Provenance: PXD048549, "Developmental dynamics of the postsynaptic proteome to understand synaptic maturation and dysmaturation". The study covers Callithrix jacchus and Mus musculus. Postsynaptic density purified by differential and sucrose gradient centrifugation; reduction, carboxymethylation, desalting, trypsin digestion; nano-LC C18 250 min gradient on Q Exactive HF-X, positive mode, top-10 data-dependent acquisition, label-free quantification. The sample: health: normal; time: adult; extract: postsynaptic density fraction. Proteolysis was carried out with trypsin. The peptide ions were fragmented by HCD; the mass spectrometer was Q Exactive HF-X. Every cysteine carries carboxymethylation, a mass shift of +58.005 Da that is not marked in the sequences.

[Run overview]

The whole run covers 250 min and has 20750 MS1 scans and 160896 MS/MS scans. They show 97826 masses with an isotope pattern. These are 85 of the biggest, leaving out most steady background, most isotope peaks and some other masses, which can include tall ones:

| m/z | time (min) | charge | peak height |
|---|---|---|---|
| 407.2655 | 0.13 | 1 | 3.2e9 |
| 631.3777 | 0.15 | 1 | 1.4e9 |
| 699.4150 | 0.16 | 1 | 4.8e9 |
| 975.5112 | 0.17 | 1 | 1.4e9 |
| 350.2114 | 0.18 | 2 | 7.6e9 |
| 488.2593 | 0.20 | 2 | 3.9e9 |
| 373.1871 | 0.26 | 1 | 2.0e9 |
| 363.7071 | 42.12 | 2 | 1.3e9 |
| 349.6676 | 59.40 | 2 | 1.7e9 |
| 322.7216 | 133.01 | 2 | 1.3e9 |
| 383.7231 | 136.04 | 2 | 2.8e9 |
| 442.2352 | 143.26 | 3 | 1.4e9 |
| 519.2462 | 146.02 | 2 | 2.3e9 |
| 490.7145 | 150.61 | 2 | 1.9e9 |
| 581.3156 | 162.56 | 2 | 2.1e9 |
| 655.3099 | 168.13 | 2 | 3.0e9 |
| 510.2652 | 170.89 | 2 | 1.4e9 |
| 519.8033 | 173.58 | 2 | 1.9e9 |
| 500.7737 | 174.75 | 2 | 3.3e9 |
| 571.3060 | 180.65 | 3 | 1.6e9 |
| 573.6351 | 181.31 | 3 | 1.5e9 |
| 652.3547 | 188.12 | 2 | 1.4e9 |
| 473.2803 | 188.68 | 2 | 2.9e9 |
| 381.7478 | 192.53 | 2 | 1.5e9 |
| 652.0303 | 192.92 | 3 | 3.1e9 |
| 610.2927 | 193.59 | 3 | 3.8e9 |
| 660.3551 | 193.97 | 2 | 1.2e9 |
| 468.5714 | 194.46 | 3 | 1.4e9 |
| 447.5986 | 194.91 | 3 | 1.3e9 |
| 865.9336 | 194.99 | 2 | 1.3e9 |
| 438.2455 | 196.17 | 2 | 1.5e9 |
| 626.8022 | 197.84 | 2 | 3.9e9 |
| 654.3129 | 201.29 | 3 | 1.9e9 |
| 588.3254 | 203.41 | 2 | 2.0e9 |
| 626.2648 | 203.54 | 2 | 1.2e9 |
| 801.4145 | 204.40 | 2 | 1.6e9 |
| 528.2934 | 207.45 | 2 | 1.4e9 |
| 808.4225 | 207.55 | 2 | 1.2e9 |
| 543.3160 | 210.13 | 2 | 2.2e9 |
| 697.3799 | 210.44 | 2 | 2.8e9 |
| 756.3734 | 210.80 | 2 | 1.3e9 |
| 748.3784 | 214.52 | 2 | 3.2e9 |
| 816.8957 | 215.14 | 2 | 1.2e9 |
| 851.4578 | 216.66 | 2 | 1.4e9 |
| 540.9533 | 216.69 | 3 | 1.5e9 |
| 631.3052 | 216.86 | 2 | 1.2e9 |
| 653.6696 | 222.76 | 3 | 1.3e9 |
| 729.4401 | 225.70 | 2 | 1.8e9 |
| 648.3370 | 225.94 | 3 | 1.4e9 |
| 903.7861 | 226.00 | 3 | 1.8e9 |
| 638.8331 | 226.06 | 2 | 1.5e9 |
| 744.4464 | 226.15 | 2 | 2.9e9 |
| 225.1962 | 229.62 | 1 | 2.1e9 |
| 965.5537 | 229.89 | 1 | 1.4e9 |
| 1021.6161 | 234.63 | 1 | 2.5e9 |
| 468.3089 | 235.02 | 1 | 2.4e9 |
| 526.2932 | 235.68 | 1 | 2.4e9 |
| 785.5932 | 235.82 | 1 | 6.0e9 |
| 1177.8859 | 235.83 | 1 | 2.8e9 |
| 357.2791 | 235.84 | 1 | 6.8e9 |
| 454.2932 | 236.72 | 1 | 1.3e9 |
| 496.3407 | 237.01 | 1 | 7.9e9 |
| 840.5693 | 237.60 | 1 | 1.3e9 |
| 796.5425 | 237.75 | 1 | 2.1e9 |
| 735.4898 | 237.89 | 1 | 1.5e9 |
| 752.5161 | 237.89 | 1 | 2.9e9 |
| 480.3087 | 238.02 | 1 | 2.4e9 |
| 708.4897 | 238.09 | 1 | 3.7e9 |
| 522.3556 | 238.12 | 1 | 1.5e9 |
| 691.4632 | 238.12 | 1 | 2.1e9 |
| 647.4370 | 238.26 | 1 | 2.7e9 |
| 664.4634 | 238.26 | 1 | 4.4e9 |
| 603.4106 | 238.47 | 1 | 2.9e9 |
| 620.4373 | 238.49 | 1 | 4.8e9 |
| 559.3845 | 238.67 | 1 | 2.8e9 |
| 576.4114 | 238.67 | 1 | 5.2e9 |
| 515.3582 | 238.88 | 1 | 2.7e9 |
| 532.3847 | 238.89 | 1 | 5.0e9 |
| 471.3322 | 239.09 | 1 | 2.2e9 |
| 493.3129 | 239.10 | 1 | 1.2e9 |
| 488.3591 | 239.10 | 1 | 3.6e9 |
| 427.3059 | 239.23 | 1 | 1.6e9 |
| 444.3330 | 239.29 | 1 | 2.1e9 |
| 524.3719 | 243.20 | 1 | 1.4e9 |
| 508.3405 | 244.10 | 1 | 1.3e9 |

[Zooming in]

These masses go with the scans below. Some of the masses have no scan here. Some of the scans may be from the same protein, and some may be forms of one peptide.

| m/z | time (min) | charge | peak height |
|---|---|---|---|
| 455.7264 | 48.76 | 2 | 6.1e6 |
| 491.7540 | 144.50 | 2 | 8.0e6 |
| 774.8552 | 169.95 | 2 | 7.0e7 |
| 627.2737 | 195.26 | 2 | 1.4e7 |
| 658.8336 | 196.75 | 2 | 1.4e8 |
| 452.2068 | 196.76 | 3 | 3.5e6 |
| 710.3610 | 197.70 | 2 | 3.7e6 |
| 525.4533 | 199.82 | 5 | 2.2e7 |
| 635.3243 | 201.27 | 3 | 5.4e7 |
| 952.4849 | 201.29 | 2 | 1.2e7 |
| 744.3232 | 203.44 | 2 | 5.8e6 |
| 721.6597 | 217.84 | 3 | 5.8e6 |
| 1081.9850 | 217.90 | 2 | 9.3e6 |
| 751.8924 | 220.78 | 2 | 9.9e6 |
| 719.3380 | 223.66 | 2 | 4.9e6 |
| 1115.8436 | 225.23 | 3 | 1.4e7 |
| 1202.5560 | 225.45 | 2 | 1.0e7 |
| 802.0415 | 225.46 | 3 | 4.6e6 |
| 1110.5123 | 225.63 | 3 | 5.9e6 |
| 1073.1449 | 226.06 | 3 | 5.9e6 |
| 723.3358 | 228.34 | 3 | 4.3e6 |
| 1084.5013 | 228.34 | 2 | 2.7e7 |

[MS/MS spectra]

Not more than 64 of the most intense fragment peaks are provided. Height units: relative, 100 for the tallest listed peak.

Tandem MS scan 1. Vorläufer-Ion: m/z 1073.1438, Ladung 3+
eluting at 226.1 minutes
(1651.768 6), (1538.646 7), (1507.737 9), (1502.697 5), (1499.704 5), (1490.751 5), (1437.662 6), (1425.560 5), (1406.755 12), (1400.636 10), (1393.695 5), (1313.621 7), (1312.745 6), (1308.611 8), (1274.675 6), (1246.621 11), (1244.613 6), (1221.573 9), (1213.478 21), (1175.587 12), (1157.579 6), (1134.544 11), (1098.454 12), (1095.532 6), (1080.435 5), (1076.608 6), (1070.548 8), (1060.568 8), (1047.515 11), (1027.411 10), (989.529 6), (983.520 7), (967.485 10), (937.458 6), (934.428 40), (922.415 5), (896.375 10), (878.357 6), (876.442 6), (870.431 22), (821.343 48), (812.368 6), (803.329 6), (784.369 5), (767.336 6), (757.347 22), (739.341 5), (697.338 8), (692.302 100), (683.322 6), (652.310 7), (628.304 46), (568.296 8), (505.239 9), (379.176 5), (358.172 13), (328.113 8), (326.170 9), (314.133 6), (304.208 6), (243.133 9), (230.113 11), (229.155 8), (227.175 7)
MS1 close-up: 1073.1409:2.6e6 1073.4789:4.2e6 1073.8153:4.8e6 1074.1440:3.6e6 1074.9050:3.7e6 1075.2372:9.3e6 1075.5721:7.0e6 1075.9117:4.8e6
Likeliest peptide: TQQFFDEMADPDLLEESSSLLEPSEM(+15.99)GR
Confidence: 99%
Protein: V-type proton ATPase subunit a (ATP6V0A1, U3DNG8)
Peak annotations:
379.176: y3
692.302: y6
821.343: y7
934.428: y8
1047.515: y9
1134.544: y10
1221.573: y11
1308.611: y12
1437.662: y13
230.113: b2
358.172: b3
505.239: b4
652.310: b5
767.336: b6
896.375: b7
1027.411: b8
1098.454: b9
1213.478: b10
1425.560: b12
1538.646: b13
628.304: y6-CH4SO
757.347: y7-CH4SO
803.329: y7-H2O
870.431: y8-CH4SO
983.520: y9-CH4SO
1070.548: y10-CH4SO
1157.579: y11-CH4SO
1244.613: y12-CH4SO
1502.697: y14-CH4SO
878.357: b7-H2O
1080.435: b9-H2O
739.341: a6
227.175: int(LL)
243.133: int(LE)
314.133: int(EPS)
326.170: int(PDL)
328.113: int(DPD)
568.296: int(PDLLE)
697.338: int(PDLLEE)

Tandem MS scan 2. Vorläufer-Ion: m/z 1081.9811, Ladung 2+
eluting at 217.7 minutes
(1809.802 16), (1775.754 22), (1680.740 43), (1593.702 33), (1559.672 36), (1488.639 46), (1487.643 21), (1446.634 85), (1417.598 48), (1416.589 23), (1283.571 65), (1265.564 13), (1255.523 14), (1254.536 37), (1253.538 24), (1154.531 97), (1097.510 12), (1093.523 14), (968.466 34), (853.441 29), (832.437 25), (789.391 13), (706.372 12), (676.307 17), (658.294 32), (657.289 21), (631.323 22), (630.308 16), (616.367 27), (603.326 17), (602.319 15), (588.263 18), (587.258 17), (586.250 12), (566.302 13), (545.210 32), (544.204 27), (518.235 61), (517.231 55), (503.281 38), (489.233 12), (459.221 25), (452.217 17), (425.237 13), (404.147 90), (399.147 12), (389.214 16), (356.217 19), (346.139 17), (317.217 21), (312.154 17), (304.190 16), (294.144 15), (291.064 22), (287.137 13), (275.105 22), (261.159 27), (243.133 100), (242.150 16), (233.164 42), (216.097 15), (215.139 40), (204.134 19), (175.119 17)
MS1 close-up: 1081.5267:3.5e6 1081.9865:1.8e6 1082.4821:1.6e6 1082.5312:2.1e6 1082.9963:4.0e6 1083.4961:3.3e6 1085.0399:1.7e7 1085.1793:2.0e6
Likeliest peptide: FLQSEAAYCCVSELGELGK
Confidence: 99%
Protein: V-type proton ATPase subunit a (ATP6V0A1, U3DNG8)
Peak annotations:
204.134: y2
317.217: y3
503.281: y5
616.367: y6
832.437: y8
1253.538: y11
1416.589: y12
1487.643: y13
261.159: b2
389.214: b3
459.221: b4-NH3
588.263: b5-NH3
233.164: a2
1254.536: y11 iso1

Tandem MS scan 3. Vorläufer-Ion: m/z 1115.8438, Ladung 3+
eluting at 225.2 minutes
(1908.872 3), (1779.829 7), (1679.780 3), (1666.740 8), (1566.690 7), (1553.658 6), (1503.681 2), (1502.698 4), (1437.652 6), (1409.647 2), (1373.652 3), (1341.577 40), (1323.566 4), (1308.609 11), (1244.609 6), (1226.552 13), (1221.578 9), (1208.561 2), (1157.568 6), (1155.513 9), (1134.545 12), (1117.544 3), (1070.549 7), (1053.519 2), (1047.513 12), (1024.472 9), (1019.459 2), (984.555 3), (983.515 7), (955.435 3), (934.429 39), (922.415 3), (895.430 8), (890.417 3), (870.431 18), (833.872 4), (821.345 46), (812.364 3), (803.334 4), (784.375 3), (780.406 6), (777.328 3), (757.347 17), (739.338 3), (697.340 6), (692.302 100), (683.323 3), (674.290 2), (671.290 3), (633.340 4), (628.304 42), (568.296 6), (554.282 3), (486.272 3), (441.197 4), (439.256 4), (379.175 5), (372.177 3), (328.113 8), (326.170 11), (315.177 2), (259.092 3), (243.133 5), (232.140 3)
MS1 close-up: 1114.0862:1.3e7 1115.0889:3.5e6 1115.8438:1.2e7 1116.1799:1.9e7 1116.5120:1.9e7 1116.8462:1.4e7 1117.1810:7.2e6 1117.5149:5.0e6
Compared with scan 1, the neutral mass is about 128.10 Da heavier. Recurring here: that scan's y6, y7, y8, y9, y10, y11, y12 and y13. Moved by the same mass: that scan's b4 to 633.340 (b5 here), b5 to 780.406 (b6 here), b6 to 895.430 (b7 here), b7 to 1024.472 (b8 here), b8 to 1155.513 (b9 here).
Likeliest peptide: KTQQFFDEMADPDLLEESSSLLEPSEM(+15.99)GR
Confidence: 99%
Protein: V-type proton ATPase subunit a (ATP6V0A1, U3DNG8)
Peak annotations:
232.140: y2
379.175: y3
692.302: y6
821.345: y7
934.429: y8
1047.513: y9
1134.545: y10
1221.578: y11
1308.609: y12
1437.652: y13
1566.690: y14
1679.780: y15
633.340: b5
780.406: b6
895.430: b7
1024.472: b8
1155.513: b9
1226.552: b10
1341.577: b11
671.290: b11 2+
1553.658: b13
777.328: b13 2+
1666.740: b14
833.872: b14 2+
1779.829: b15
890.417: b15 2+
1908.872: b16
1019.459: b17 2+
315.177: y3-CH4SO
628.304: y6-CH4SO
674.290: y6-H2O
757.347: y7-CH4SO
803.334: y7-H2O
870.431: y8-CH4SO
983.515: y9-CH4SO
1070.549: y10-CH4SO
1244.609: y12-CH4SO
1373.652: y13-CH4SO
1502.698: y14-CH4SO
1323.566: b11-H2O
243.133: int(LE)
259.092: int(EE)
326.170: int(PDL)
328.113: int(DPD)
372.177: int(LEE)
439.256: int(PDLL)
441.197: int(DPDL)
568.296: int(PDLLE)
697.340: int(PDLLEE)

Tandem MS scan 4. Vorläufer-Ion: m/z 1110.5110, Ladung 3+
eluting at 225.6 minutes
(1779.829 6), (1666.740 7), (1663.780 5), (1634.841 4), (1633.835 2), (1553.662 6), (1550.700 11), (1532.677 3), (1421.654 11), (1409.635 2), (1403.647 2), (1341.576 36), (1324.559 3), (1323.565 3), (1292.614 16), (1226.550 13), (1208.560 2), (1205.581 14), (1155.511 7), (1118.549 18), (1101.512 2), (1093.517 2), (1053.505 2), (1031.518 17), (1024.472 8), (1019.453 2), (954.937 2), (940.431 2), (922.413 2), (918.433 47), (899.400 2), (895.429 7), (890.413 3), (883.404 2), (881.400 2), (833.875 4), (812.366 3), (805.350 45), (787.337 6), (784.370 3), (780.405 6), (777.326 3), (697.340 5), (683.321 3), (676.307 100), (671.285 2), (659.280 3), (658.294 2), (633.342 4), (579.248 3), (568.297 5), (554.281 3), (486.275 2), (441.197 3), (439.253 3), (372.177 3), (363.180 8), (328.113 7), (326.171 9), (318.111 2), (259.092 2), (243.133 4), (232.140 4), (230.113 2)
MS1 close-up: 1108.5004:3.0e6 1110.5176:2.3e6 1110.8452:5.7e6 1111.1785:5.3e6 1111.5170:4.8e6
Compared with scan 3, the neutral mass is about 16.00 Da lighter. The peaks in common include that scan's b13, b13 2+, b14, b14 2+, b15, b15 2+, b17 2+ and y2. Shifted by that mass: scan 3's y3 to 363.180, y6 to 676.307, y7 to 805.350, y8 to 918.433, y9 to 1031.518.
Likeliest peptide: KTQQFFDEMADPDLLEESSSLLEPSEMGR
Confidence: 99%
Protein: V-type proton ATPase subunit a (ATP6V0A1, U3DNG8)
Peak annotations:
232.140: y2
363.180: y3
676.307: y6
805.350: y7
918.433: y8
1031.518: y9
1118.549: y10
1205.581: y11
1292.614: y12
1421.654: y13
1550.700: y14
1663.780: y15
780.405: b6
895.429: b7
1024.472: b8
1155.511: b9
1226.550: b10
1341.576: b11
1553.662: b13
777.326: b13 2+
1666.740: b14
833.875: b14 2+
1779.829: b15
890.413: b15 2+
954.937: b16 2+
1019.453: b17 2+
658.294: y6-H2O
659.280: y6-NH3
787.337: y7-H2O
1403.647: y13-H2O
1532.677: y14-H2O
1323.565: b11-H2O
1324.559: b11-NH3
230.113: int(TQ)
243.133: int(LE)
259.092: int(EE)
318.111: int(MAD)
326.171: int(PDL)
328.113: int(DPD)
372.177: int(LEE)
439.253: int(PDLL)
441.197: int(DPDL)
568.297: int(PDLLE)
697.340: int(PDLLEE)

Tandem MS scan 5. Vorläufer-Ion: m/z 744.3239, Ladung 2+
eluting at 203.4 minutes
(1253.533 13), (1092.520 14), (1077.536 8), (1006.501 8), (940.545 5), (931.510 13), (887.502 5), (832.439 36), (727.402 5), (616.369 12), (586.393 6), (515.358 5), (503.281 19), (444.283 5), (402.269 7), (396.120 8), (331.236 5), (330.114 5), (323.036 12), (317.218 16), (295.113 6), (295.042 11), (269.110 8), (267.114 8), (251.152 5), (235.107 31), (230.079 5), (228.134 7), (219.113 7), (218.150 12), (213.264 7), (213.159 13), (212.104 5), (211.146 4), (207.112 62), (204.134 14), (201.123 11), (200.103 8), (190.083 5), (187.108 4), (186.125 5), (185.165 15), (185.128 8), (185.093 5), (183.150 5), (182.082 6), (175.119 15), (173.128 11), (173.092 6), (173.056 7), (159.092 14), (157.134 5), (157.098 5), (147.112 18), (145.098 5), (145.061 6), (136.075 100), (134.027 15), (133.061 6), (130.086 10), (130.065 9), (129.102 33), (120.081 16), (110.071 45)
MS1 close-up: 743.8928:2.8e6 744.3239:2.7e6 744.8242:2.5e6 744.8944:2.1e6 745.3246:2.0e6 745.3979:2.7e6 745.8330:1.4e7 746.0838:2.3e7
Against scan 2, the neutral mass is about 675.31 Da lighter. Recurring here: scan 2's y2, y3, y5, y6, y8 and y11.
Likeliest peptide: AYCCVSELGELGK
Confidence: 99%
Protein: V-type proton ATPase subunit a (ATP6V0A1, U3DNG8)
Peak annotations:
147.112: y1
204.134: y2
317.218: y3
503.281: y5
616.369: y6
832.439: y8
931.510: y9
1092.520: y10
1253.533: y11
235.107: b2
396.120: b3
129.102: y1-H2O
130.086: y1-NH3
186.125: y2-H2O
187.108: y2-NH3
727.402: y7-H2O
207.112: a2
295.042: int(CC-CO)
323.036: int(CC)
136.075: immonium Y

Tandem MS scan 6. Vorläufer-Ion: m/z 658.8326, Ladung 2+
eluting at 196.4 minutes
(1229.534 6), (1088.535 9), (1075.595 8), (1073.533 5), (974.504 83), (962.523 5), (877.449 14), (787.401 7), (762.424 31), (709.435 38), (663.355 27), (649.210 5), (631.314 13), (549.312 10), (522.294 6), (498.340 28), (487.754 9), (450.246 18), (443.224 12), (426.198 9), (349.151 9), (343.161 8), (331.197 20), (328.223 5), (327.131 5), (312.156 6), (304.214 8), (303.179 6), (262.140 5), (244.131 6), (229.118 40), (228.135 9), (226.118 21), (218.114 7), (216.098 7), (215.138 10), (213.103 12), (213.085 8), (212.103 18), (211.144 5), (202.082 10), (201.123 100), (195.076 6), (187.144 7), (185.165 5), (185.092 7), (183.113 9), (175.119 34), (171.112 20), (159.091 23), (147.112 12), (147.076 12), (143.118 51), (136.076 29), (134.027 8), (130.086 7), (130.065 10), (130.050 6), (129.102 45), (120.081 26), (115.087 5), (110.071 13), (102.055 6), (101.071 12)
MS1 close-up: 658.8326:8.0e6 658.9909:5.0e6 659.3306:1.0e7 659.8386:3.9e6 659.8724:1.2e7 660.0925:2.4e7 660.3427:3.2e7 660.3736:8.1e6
Likeliest peptide: DLNPDVNVFQR
Confidence: 99%
Protein: V-type proton ATPase subunit a (ATP6V0A1, U3DNG8)
Peak annotations:
175.119: y1
303.179: y2
450.246: y3
549.312: y4
663.355: y5
762.424: y6
877.449: y7
974.504: y8
487.754: y8 2+
229.118: b2
343.161: b3
201.123: a2
185.092: int(PD-CO)
212.103: int(NP)
213.085: int(PD)
228.135: int(LN)
312.156: int(PDV)
327.131: int(NPD)
426.198: int(NPDV)
101.071: immonium Q
120.081: immonium F

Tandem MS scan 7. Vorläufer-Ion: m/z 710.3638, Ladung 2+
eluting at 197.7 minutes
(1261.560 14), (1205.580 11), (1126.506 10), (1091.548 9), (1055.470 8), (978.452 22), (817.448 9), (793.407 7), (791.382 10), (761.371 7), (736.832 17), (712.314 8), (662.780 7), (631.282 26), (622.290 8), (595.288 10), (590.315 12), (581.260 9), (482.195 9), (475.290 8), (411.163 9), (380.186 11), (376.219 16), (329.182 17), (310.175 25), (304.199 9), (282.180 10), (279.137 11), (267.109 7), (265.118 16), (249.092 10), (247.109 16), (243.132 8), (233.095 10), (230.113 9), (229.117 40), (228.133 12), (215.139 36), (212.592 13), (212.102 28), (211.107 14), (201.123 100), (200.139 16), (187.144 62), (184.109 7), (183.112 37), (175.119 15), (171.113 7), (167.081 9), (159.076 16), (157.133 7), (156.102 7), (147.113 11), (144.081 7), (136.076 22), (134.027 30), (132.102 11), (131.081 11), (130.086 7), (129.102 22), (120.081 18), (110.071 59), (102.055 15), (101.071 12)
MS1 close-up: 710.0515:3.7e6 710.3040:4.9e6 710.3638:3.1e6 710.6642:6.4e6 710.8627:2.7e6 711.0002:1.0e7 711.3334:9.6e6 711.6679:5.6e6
Likeliest peptide: TLNLCNIDVTQK
Confidence: 99%
Protein: V-type proton ATPase subunit a (ATP6V0A1, U3DNG8)
Peak annotations:
147.113: y1
376.219: y3
475.290: y4
590.315: y5
817.448: y7
978.452: y8
1091.548: y9
1205.580: y10
215.139: b2
329.182: b3
129.102: y1-H2O
130.086: y1-NH3
187.144: a2
101.071: immonium Q

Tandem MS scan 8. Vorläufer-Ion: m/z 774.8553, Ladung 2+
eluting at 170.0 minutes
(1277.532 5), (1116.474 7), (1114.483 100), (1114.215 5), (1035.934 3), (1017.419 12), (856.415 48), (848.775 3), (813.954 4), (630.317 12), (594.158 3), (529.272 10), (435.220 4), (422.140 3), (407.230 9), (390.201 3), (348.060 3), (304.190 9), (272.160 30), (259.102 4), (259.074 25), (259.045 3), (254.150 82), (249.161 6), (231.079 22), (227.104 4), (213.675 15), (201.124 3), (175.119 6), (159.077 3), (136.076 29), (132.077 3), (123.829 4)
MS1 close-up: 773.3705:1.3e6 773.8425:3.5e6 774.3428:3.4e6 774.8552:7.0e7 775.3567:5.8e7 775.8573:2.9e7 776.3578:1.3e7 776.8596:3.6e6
Likeliest peptide: ASLYPCPETPQER
Confidence: 99%
Protein: V-type proton ATPase subunit a (ATP6V0A1, U3DNG8)
Peak annotations:
175.119: y1
529.272: y4
630.317: y5
856.415: y7
1017.419: y8
1114.483: y9
1277.532: y10
159.077: b2
272.160: b3
435.220: b4
254.150: b3-H2O
407.230: a4
201.124: int(SL)
227.104: int(PE)
231.079: int(PC-CO)
259.074: int(PC)
422.140: int(YPC)
136.076: immonium Y

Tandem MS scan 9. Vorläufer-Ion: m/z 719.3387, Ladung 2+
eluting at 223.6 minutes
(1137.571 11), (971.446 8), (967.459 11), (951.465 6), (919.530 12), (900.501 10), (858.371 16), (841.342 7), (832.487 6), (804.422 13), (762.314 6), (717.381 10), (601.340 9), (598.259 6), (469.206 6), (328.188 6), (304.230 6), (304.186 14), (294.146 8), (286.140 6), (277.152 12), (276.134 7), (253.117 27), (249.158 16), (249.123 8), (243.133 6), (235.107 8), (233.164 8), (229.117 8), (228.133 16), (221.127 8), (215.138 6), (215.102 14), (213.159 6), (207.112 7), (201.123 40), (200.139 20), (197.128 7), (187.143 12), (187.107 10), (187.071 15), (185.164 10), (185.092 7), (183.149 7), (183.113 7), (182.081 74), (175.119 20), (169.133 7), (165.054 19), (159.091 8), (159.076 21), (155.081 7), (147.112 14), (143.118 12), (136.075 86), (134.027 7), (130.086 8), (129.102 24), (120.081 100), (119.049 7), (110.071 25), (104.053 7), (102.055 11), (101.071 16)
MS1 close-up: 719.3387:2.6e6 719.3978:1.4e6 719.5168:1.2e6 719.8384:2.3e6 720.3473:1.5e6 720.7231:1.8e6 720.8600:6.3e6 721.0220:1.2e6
Likeliest peptide: FTYGFQNIVDAY
Confidence: 99%
Protein: V-type proton ATPase subunit a (ATP6V0A1, U3DNG8)
Peak annotations:
182.081: y1
253.117: y2
249.123: b2
469.206: b4
858.371: b7
971.446: b8
235.107: y2-H2O
951.465: y8-H2O
598.259: b5-H2O
841.342: b7-NH3
221.127: a2
286.140: int(VDA)
328.188: int(IVD)
101.071: immonium Q
120.081: immonium F
136.075: immonium Y

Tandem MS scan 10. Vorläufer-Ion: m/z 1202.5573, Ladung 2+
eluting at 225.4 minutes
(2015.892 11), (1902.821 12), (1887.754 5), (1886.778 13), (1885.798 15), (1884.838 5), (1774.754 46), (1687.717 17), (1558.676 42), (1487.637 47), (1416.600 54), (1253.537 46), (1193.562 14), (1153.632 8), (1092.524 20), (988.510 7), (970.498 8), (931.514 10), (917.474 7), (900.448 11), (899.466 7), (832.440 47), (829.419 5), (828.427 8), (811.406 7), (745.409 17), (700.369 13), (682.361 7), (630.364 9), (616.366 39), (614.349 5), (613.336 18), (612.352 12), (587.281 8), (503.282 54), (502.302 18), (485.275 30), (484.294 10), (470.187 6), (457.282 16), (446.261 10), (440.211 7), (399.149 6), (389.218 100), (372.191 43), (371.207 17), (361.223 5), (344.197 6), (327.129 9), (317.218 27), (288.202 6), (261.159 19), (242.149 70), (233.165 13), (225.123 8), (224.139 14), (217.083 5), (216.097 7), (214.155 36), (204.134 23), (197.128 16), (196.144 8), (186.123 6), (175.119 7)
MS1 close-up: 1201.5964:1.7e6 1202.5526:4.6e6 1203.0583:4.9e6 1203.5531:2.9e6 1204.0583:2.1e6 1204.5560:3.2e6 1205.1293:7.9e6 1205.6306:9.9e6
Compared with scan 2, the neutral mass is about 241.15 Da heavier. Recurring here: scan 2's y2, y3, y5, y6, y8, y11, y12 and y13. Shifted by that mass: scan 2's b2 to 502.302 (b4 here), b3 to 630.364 (b5 here).
Likeliest peptide: QLFLQSEAAYCCVSELGELGK
Confidence: 99%
Protein: V-type proton ATPase subunit a (ATP6V0A1, U3DNG8)
Peak annotations:
204.134: y2
317.218: y3
446.261: y4
503.282: y5
616.366: y6
745.409: y7
832.440: y8
931.514: y9
1092.524: y10
1253.537: y11
1416.600: y12
1487.637: y13
1558.676: y14
1687.717: y15
1774.754: y16
1902.821: y17
2015.892: y18
242.149: b2
389.218: b3
502.302: b4
630.364: b5
917.474: b8
988.510: b9
186.123: y2-H2O
1885.798: y17-NH3
224.139: b2-H2O
225.123: b2-NH3
371.207: b3-H2O
372.191: b3-NH3
484.294: b4-H2O
485.275: b4-NH3
612.352: b5-H2O
613.336: b5-NH3
700.369: b6-NH3
828.427: b7-H2O
899.466: b8-H2O
900.448: b8-NH3
970.498: b9-H2O
214.155: a2
361.223: a3
216.097: int(QS)
217.083: int(SE)
233.165: int(LF-CO)
261.159: int(LF)

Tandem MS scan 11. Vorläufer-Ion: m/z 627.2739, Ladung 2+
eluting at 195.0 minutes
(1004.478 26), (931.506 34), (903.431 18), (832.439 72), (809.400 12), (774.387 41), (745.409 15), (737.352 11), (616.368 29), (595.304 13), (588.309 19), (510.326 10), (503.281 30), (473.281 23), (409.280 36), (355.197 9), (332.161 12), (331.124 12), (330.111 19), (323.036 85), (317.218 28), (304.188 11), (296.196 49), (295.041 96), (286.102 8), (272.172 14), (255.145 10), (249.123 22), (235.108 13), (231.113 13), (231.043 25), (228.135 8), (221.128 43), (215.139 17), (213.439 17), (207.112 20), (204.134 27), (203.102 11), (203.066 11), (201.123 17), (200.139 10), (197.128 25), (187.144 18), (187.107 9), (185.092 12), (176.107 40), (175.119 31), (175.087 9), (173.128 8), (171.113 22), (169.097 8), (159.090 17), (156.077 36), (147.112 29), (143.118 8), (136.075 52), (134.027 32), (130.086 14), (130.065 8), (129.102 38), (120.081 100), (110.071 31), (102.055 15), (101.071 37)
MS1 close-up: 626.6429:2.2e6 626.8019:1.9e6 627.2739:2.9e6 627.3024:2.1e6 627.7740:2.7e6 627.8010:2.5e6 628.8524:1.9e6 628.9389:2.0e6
Compared with scan 5, the neutral mass is about 234.10 Da lighter. Shared peaks include scan 5's y1, y2, y3, y5, y6, y8 and y9.
Likeliest peptide: CCVSELGELGK
Confidence: 99%
Protein: V-type proton ATPase subunit a (ATP6V0A1, U3DNG8)
Peak annotations:
147.112: y1
204.134: y2
317.218: y3
503.281: y5
616.368: y6
745.409: y7
832.439: y8
931.506: y9
323.036: b2
129.102: y1-H2O
130.086: y1-NH3
187.107: y2-NH3
134.027: a1
295.041: a2
102.055: immonium E

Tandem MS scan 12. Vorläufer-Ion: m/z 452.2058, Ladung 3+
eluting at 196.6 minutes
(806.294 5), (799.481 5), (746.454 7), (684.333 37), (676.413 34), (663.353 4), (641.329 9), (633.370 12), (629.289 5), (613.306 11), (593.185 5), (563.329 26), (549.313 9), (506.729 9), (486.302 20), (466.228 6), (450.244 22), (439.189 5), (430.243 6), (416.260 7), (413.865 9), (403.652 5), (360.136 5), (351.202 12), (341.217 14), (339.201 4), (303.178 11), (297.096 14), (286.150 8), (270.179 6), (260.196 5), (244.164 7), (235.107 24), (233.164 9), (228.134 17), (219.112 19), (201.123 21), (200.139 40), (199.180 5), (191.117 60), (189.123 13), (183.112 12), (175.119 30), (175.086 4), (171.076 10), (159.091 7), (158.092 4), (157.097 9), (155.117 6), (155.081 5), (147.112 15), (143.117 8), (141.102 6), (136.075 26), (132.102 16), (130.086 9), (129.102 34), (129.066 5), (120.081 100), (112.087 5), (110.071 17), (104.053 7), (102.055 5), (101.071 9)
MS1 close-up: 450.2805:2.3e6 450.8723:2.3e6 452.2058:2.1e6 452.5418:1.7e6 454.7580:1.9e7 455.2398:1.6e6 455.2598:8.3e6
Compared with scan 6, the neutral mass is about 37.94 Da heavier. Recurring here: scan 6's y1, y2, y3, y4 and y5. Moved by the same mass, divided by the ion's charge: scan 6's y8 2+ to 506.729.
Likeliest peptide: DLNPDVNVFQR with a calcium ion in place of two protons (+37.947 Da) (unlocalised)
Confidence: 75%
Protein: V-type proton ATPase subunit a (ATP6V0A1, U3DNG8), if the peptide is right
Peak annotations:
175.119: y1
303.178: y2
450.244: y3
549.313: y4
663.353: y5
506.729: y8 2+
413.865: y10 3+
593.185: b5
806.294: b7
158.092: y1-NH3
286.150: y2-NH3
201.123: a2
101.071: immonium Q
112.087: immonium R-NH3
120.081: immonium F

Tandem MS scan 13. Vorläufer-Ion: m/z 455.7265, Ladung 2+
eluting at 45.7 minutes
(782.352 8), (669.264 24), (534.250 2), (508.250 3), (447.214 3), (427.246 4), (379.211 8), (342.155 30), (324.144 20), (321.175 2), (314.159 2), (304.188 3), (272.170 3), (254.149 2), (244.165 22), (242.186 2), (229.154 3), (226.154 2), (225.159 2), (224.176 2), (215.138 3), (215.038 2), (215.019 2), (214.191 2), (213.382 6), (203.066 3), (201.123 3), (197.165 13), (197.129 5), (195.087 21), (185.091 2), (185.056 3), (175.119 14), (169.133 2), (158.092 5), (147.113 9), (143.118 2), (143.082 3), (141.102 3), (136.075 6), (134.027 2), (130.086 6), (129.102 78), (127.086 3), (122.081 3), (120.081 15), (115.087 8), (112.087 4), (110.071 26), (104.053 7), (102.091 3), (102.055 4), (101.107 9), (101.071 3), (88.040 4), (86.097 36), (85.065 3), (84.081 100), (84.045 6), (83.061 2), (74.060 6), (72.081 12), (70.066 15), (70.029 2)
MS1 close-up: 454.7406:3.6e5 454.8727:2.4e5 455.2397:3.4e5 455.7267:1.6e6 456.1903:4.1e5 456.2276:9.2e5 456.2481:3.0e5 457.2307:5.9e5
Likeliest peptide: KICEGFR
Confidence: 99%
Protein: V-type proton ATPase subunit a (ATP6V0A1, U3DNG8)
Peak annotations:
175.119: y1
379.211: y3
508.250: y4
669.264: y5
782.352: y6
242.186: b2
158.092: y1-NH3
224.176: b2-H2O
225.159: b2-NH3
101.107: a1
214.191: a2
447.214: parent-NH3 2+
84.045: immonium E-H2O
84.081: immonium K-NH3
86.097: immonium L/I
102.055: immonium E
112.087: immonium R-NH3
120.081: immonium F

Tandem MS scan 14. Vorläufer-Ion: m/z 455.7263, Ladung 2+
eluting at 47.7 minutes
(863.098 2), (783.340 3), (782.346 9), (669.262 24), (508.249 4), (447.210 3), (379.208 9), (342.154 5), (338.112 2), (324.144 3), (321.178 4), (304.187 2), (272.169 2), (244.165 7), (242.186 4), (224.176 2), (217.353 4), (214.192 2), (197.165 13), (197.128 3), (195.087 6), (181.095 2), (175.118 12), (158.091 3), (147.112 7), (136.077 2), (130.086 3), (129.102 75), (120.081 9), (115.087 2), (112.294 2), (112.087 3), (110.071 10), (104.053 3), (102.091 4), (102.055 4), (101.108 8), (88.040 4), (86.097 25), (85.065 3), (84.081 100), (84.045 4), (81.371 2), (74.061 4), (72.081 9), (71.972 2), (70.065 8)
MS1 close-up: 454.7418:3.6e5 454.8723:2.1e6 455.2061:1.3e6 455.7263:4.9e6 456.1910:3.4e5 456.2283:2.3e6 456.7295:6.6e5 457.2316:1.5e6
The same precursor as scan 13, but 2 min later. The peaks in common include that scan's b2, y1, y3, y4, y5 and y6.
Likeliest peptide: KICEGFR
Confidence: 99%
Protein: V-type proton ATPase subunit a (ATP6V0A1, U3DNG8)
Peak annotations:
175.118: y1
379.208: y3
508.249: y4
669.262: y5
782.346: y6
242.186: b2
158.091: y1-NH3
224.176: b2-H2O
101.108: a1
214.192: a2
447.210: parent-NH3 2+
84.045: immonium E-H2O
84.081: immonium K-NH3
86.097: immonium L/I
102.055: immonium E
112.087: immonium R-NH3
120.081: immonium F

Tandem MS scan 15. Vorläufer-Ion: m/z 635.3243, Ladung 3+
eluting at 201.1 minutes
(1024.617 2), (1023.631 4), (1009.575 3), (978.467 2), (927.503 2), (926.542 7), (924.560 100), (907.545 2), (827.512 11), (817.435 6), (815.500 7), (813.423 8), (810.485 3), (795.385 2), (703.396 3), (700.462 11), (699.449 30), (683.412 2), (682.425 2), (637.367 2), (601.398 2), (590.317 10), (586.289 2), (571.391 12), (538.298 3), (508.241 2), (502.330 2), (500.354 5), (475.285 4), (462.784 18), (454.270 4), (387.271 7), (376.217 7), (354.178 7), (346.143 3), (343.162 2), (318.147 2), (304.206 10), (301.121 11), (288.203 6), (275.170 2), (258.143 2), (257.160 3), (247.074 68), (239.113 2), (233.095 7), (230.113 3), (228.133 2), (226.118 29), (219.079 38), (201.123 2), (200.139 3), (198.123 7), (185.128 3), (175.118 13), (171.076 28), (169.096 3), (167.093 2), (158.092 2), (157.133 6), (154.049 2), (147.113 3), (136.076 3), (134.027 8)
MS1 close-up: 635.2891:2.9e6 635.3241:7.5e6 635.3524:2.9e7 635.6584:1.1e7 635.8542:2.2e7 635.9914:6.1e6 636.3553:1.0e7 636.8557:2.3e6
Against scan 7, the neutral mass is about 484.24 Da heavier. Shared peaks include scan 7's y1, y3, y4, y5, y7 and y8. Shifted by that mass: scan 7's b3 to 813.423 (b7 here).
Likeliest peptide: AIYHTLNLCNIDVTQK
Confidence: 90%
Protein: V-type proton ATPase subunit a (ATP6V0A1, U3DNG8)
Peak annotations:
147.113: y1
275.170: y2
376.217: y3
475.285: y4
590.317: y5
703.396: y6
817.435: y7
978.467: y8
185.128: b2
586.289: b5
813.423: b7
257.160: y2-H2O
258.143: y2-NH3
157.133: a2
136.076: immonium Y

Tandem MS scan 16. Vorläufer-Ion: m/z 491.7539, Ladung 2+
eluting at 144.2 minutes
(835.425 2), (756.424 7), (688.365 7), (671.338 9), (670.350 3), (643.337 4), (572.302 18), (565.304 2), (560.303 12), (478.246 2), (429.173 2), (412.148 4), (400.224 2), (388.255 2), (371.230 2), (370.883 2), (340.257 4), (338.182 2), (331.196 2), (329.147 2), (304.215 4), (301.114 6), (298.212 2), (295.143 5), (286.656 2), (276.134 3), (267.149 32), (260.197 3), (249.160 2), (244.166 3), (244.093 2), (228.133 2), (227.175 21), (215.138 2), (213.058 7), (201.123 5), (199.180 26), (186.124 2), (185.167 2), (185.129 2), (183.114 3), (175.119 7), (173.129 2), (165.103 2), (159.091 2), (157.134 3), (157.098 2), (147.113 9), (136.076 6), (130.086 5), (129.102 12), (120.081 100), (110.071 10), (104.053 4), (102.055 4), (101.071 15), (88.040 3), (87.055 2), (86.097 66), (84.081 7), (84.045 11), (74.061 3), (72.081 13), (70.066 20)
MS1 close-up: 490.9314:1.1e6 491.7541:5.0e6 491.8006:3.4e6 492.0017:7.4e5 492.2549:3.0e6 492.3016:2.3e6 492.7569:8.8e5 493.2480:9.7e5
Likeliest peptide: FFQGDQLK
Confidence: 90%
Protein: V-type proton ATPase subunit a (ATP6V0A1, U3DNG8)
Peak annotations:
147.113: y1
260.197: y2
388.255: y3
560.303: y5
688.365: y6
835.425: y7
295.143: b2
129.102: y1-H2O
130.086: y1-NH3
371.230: y3-NH3
670.350: y6-H2O
671.338: y6-NH3
267.149: a2
244.093: int(DQ)
276.134: int(FQ)
301.114: int(QGD)
429.173: int(QGDQ)
84.045: immonium Q-NH3
84.081: immonium K-NH3
86.097: immonium L/I
88.040: immonium D
101.071: immonium Q
120.081: immonium F

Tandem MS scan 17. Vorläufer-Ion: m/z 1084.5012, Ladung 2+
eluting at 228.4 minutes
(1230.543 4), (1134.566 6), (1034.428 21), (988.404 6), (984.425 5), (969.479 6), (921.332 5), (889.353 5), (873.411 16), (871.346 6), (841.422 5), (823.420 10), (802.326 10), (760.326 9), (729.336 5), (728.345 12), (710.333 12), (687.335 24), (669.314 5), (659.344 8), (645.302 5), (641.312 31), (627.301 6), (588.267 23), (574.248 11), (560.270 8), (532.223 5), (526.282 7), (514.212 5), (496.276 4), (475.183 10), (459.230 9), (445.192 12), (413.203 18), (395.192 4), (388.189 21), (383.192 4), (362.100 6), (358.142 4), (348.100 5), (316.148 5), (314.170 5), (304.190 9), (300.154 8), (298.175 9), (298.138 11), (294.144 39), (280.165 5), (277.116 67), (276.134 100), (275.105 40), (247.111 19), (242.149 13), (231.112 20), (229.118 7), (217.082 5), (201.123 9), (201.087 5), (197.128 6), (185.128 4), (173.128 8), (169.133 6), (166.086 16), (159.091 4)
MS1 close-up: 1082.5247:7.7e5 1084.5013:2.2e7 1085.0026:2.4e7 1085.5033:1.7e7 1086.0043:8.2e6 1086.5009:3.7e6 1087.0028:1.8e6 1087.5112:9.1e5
Likeliest peptide: CLIAEVWCPVTDLDSIQF
Confidence: 99%
Protein: V-type proton ATPase subunit a (ATP6V0A1, U3DNG8)
Peak annotations:
166.086: y1
294.144: y2
1134.566: y10
275.105: b2
388.189: b3
459.230: b4
588.267: b5
687.335: b6
873.411: b7
1034.428: b8
1230.543: b10
276.134: y2-H2O
277.116: y2-NH3
247.111: a2
560.270: a5
659.344: a6
280.165: int(PVT-H2O)
298.138: int(VTD-H2O)
298.175: int(PVT)
300.154: int(AEV)
314.170: int(IAE)
316.148: int(VTD)
358.142: int(CPV)
413.203: int(PVTD)
445.192: int(TDLD)
526.282: int(PVTDL)
641.312: int(PVTDLD)
159.091: immonium W

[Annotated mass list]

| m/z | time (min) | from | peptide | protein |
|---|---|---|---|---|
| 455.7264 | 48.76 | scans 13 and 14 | KICEGFR | ATP6V0A1 |
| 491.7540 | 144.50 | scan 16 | FFQGDQLK | ATP6V0A1 |
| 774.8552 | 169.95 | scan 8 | ASLYPCPETPQER | ATP6V0A1 |
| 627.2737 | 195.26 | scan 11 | CCVSELGELGK | ATP6V0A1 |
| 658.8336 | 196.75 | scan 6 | DLNPDVNVFQR | ATP6V0A1 |
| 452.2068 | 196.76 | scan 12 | DLNPDVNVFQR plus a calcium ion in place of two protons (+37.947 Da), site not determined (uncertain) | ATP6V0A1, if the peptide is right |
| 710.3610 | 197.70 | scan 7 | TLNLCNIDVTQK | ATP6V0A1 |
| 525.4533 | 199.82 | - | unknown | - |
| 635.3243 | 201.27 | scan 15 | AIYHTLNLCNIDVTQK | ATP6V0A1 |
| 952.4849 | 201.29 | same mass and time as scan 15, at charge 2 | AIYHTLNLCNIDVTQK | ATP6V0A1 |
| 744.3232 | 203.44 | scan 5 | AYCCVSELGELGK | ATP6V0A1 |
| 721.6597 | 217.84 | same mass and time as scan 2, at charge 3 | FLQSEAAYCCVSELGELGK | ATP6V0A1 |
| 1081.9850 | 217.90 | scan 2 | FLQSEAAYCCVSELGELGK | ATP6V0A1 |
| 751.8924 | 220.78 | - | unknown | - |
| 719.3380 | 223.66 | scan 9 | FTYGFQNIVDAY | ATP6V0A1 |
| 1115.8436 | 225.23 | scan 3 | KTQQFFDEMADPDLLEESSSLLEPSEM(+15.99)GR | ATP6V0A1 |
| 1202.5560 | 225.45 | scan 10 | QLFLQSEAAYCCVSELGELGK | ATP6V0A1 |
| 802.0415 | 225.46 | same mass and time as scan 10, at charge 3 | QLFLQSEAAYCCVSELGELGK | ATP6V0A1 |
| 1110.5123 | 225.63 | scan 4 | KTQQFFDEMADPDLLEESSSLLEPSEMGR | ATP6V0A1 |
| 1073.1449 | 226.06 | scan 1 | TQQFFDEMADPDLLEESSSLLEPSEM(+15.99)GR | ATP6V0A1 |
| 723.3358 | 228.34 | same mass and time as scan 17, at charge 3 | CLIAEVWCPVTDLDSIQF | ATP6V0A1 |
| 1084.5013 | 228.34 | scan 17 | CLIAEVWCPVTDLDSIQF | ATP6V0A1 |

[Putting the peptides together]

- Scans 1, 2, 3, 4, 5, 6, 7, 8, 9, 10, 11, 13, 14, 15, 16 and 17: 14 peptides of V-type proton ATPase subunit a (ATP6V0A1, U3DNG8). These scans cover residues 14-34, 39-49, 134-162, 223-230, 235-254, 302-335 and 370-381 of its 837 residues. Scan 12 may belong here too.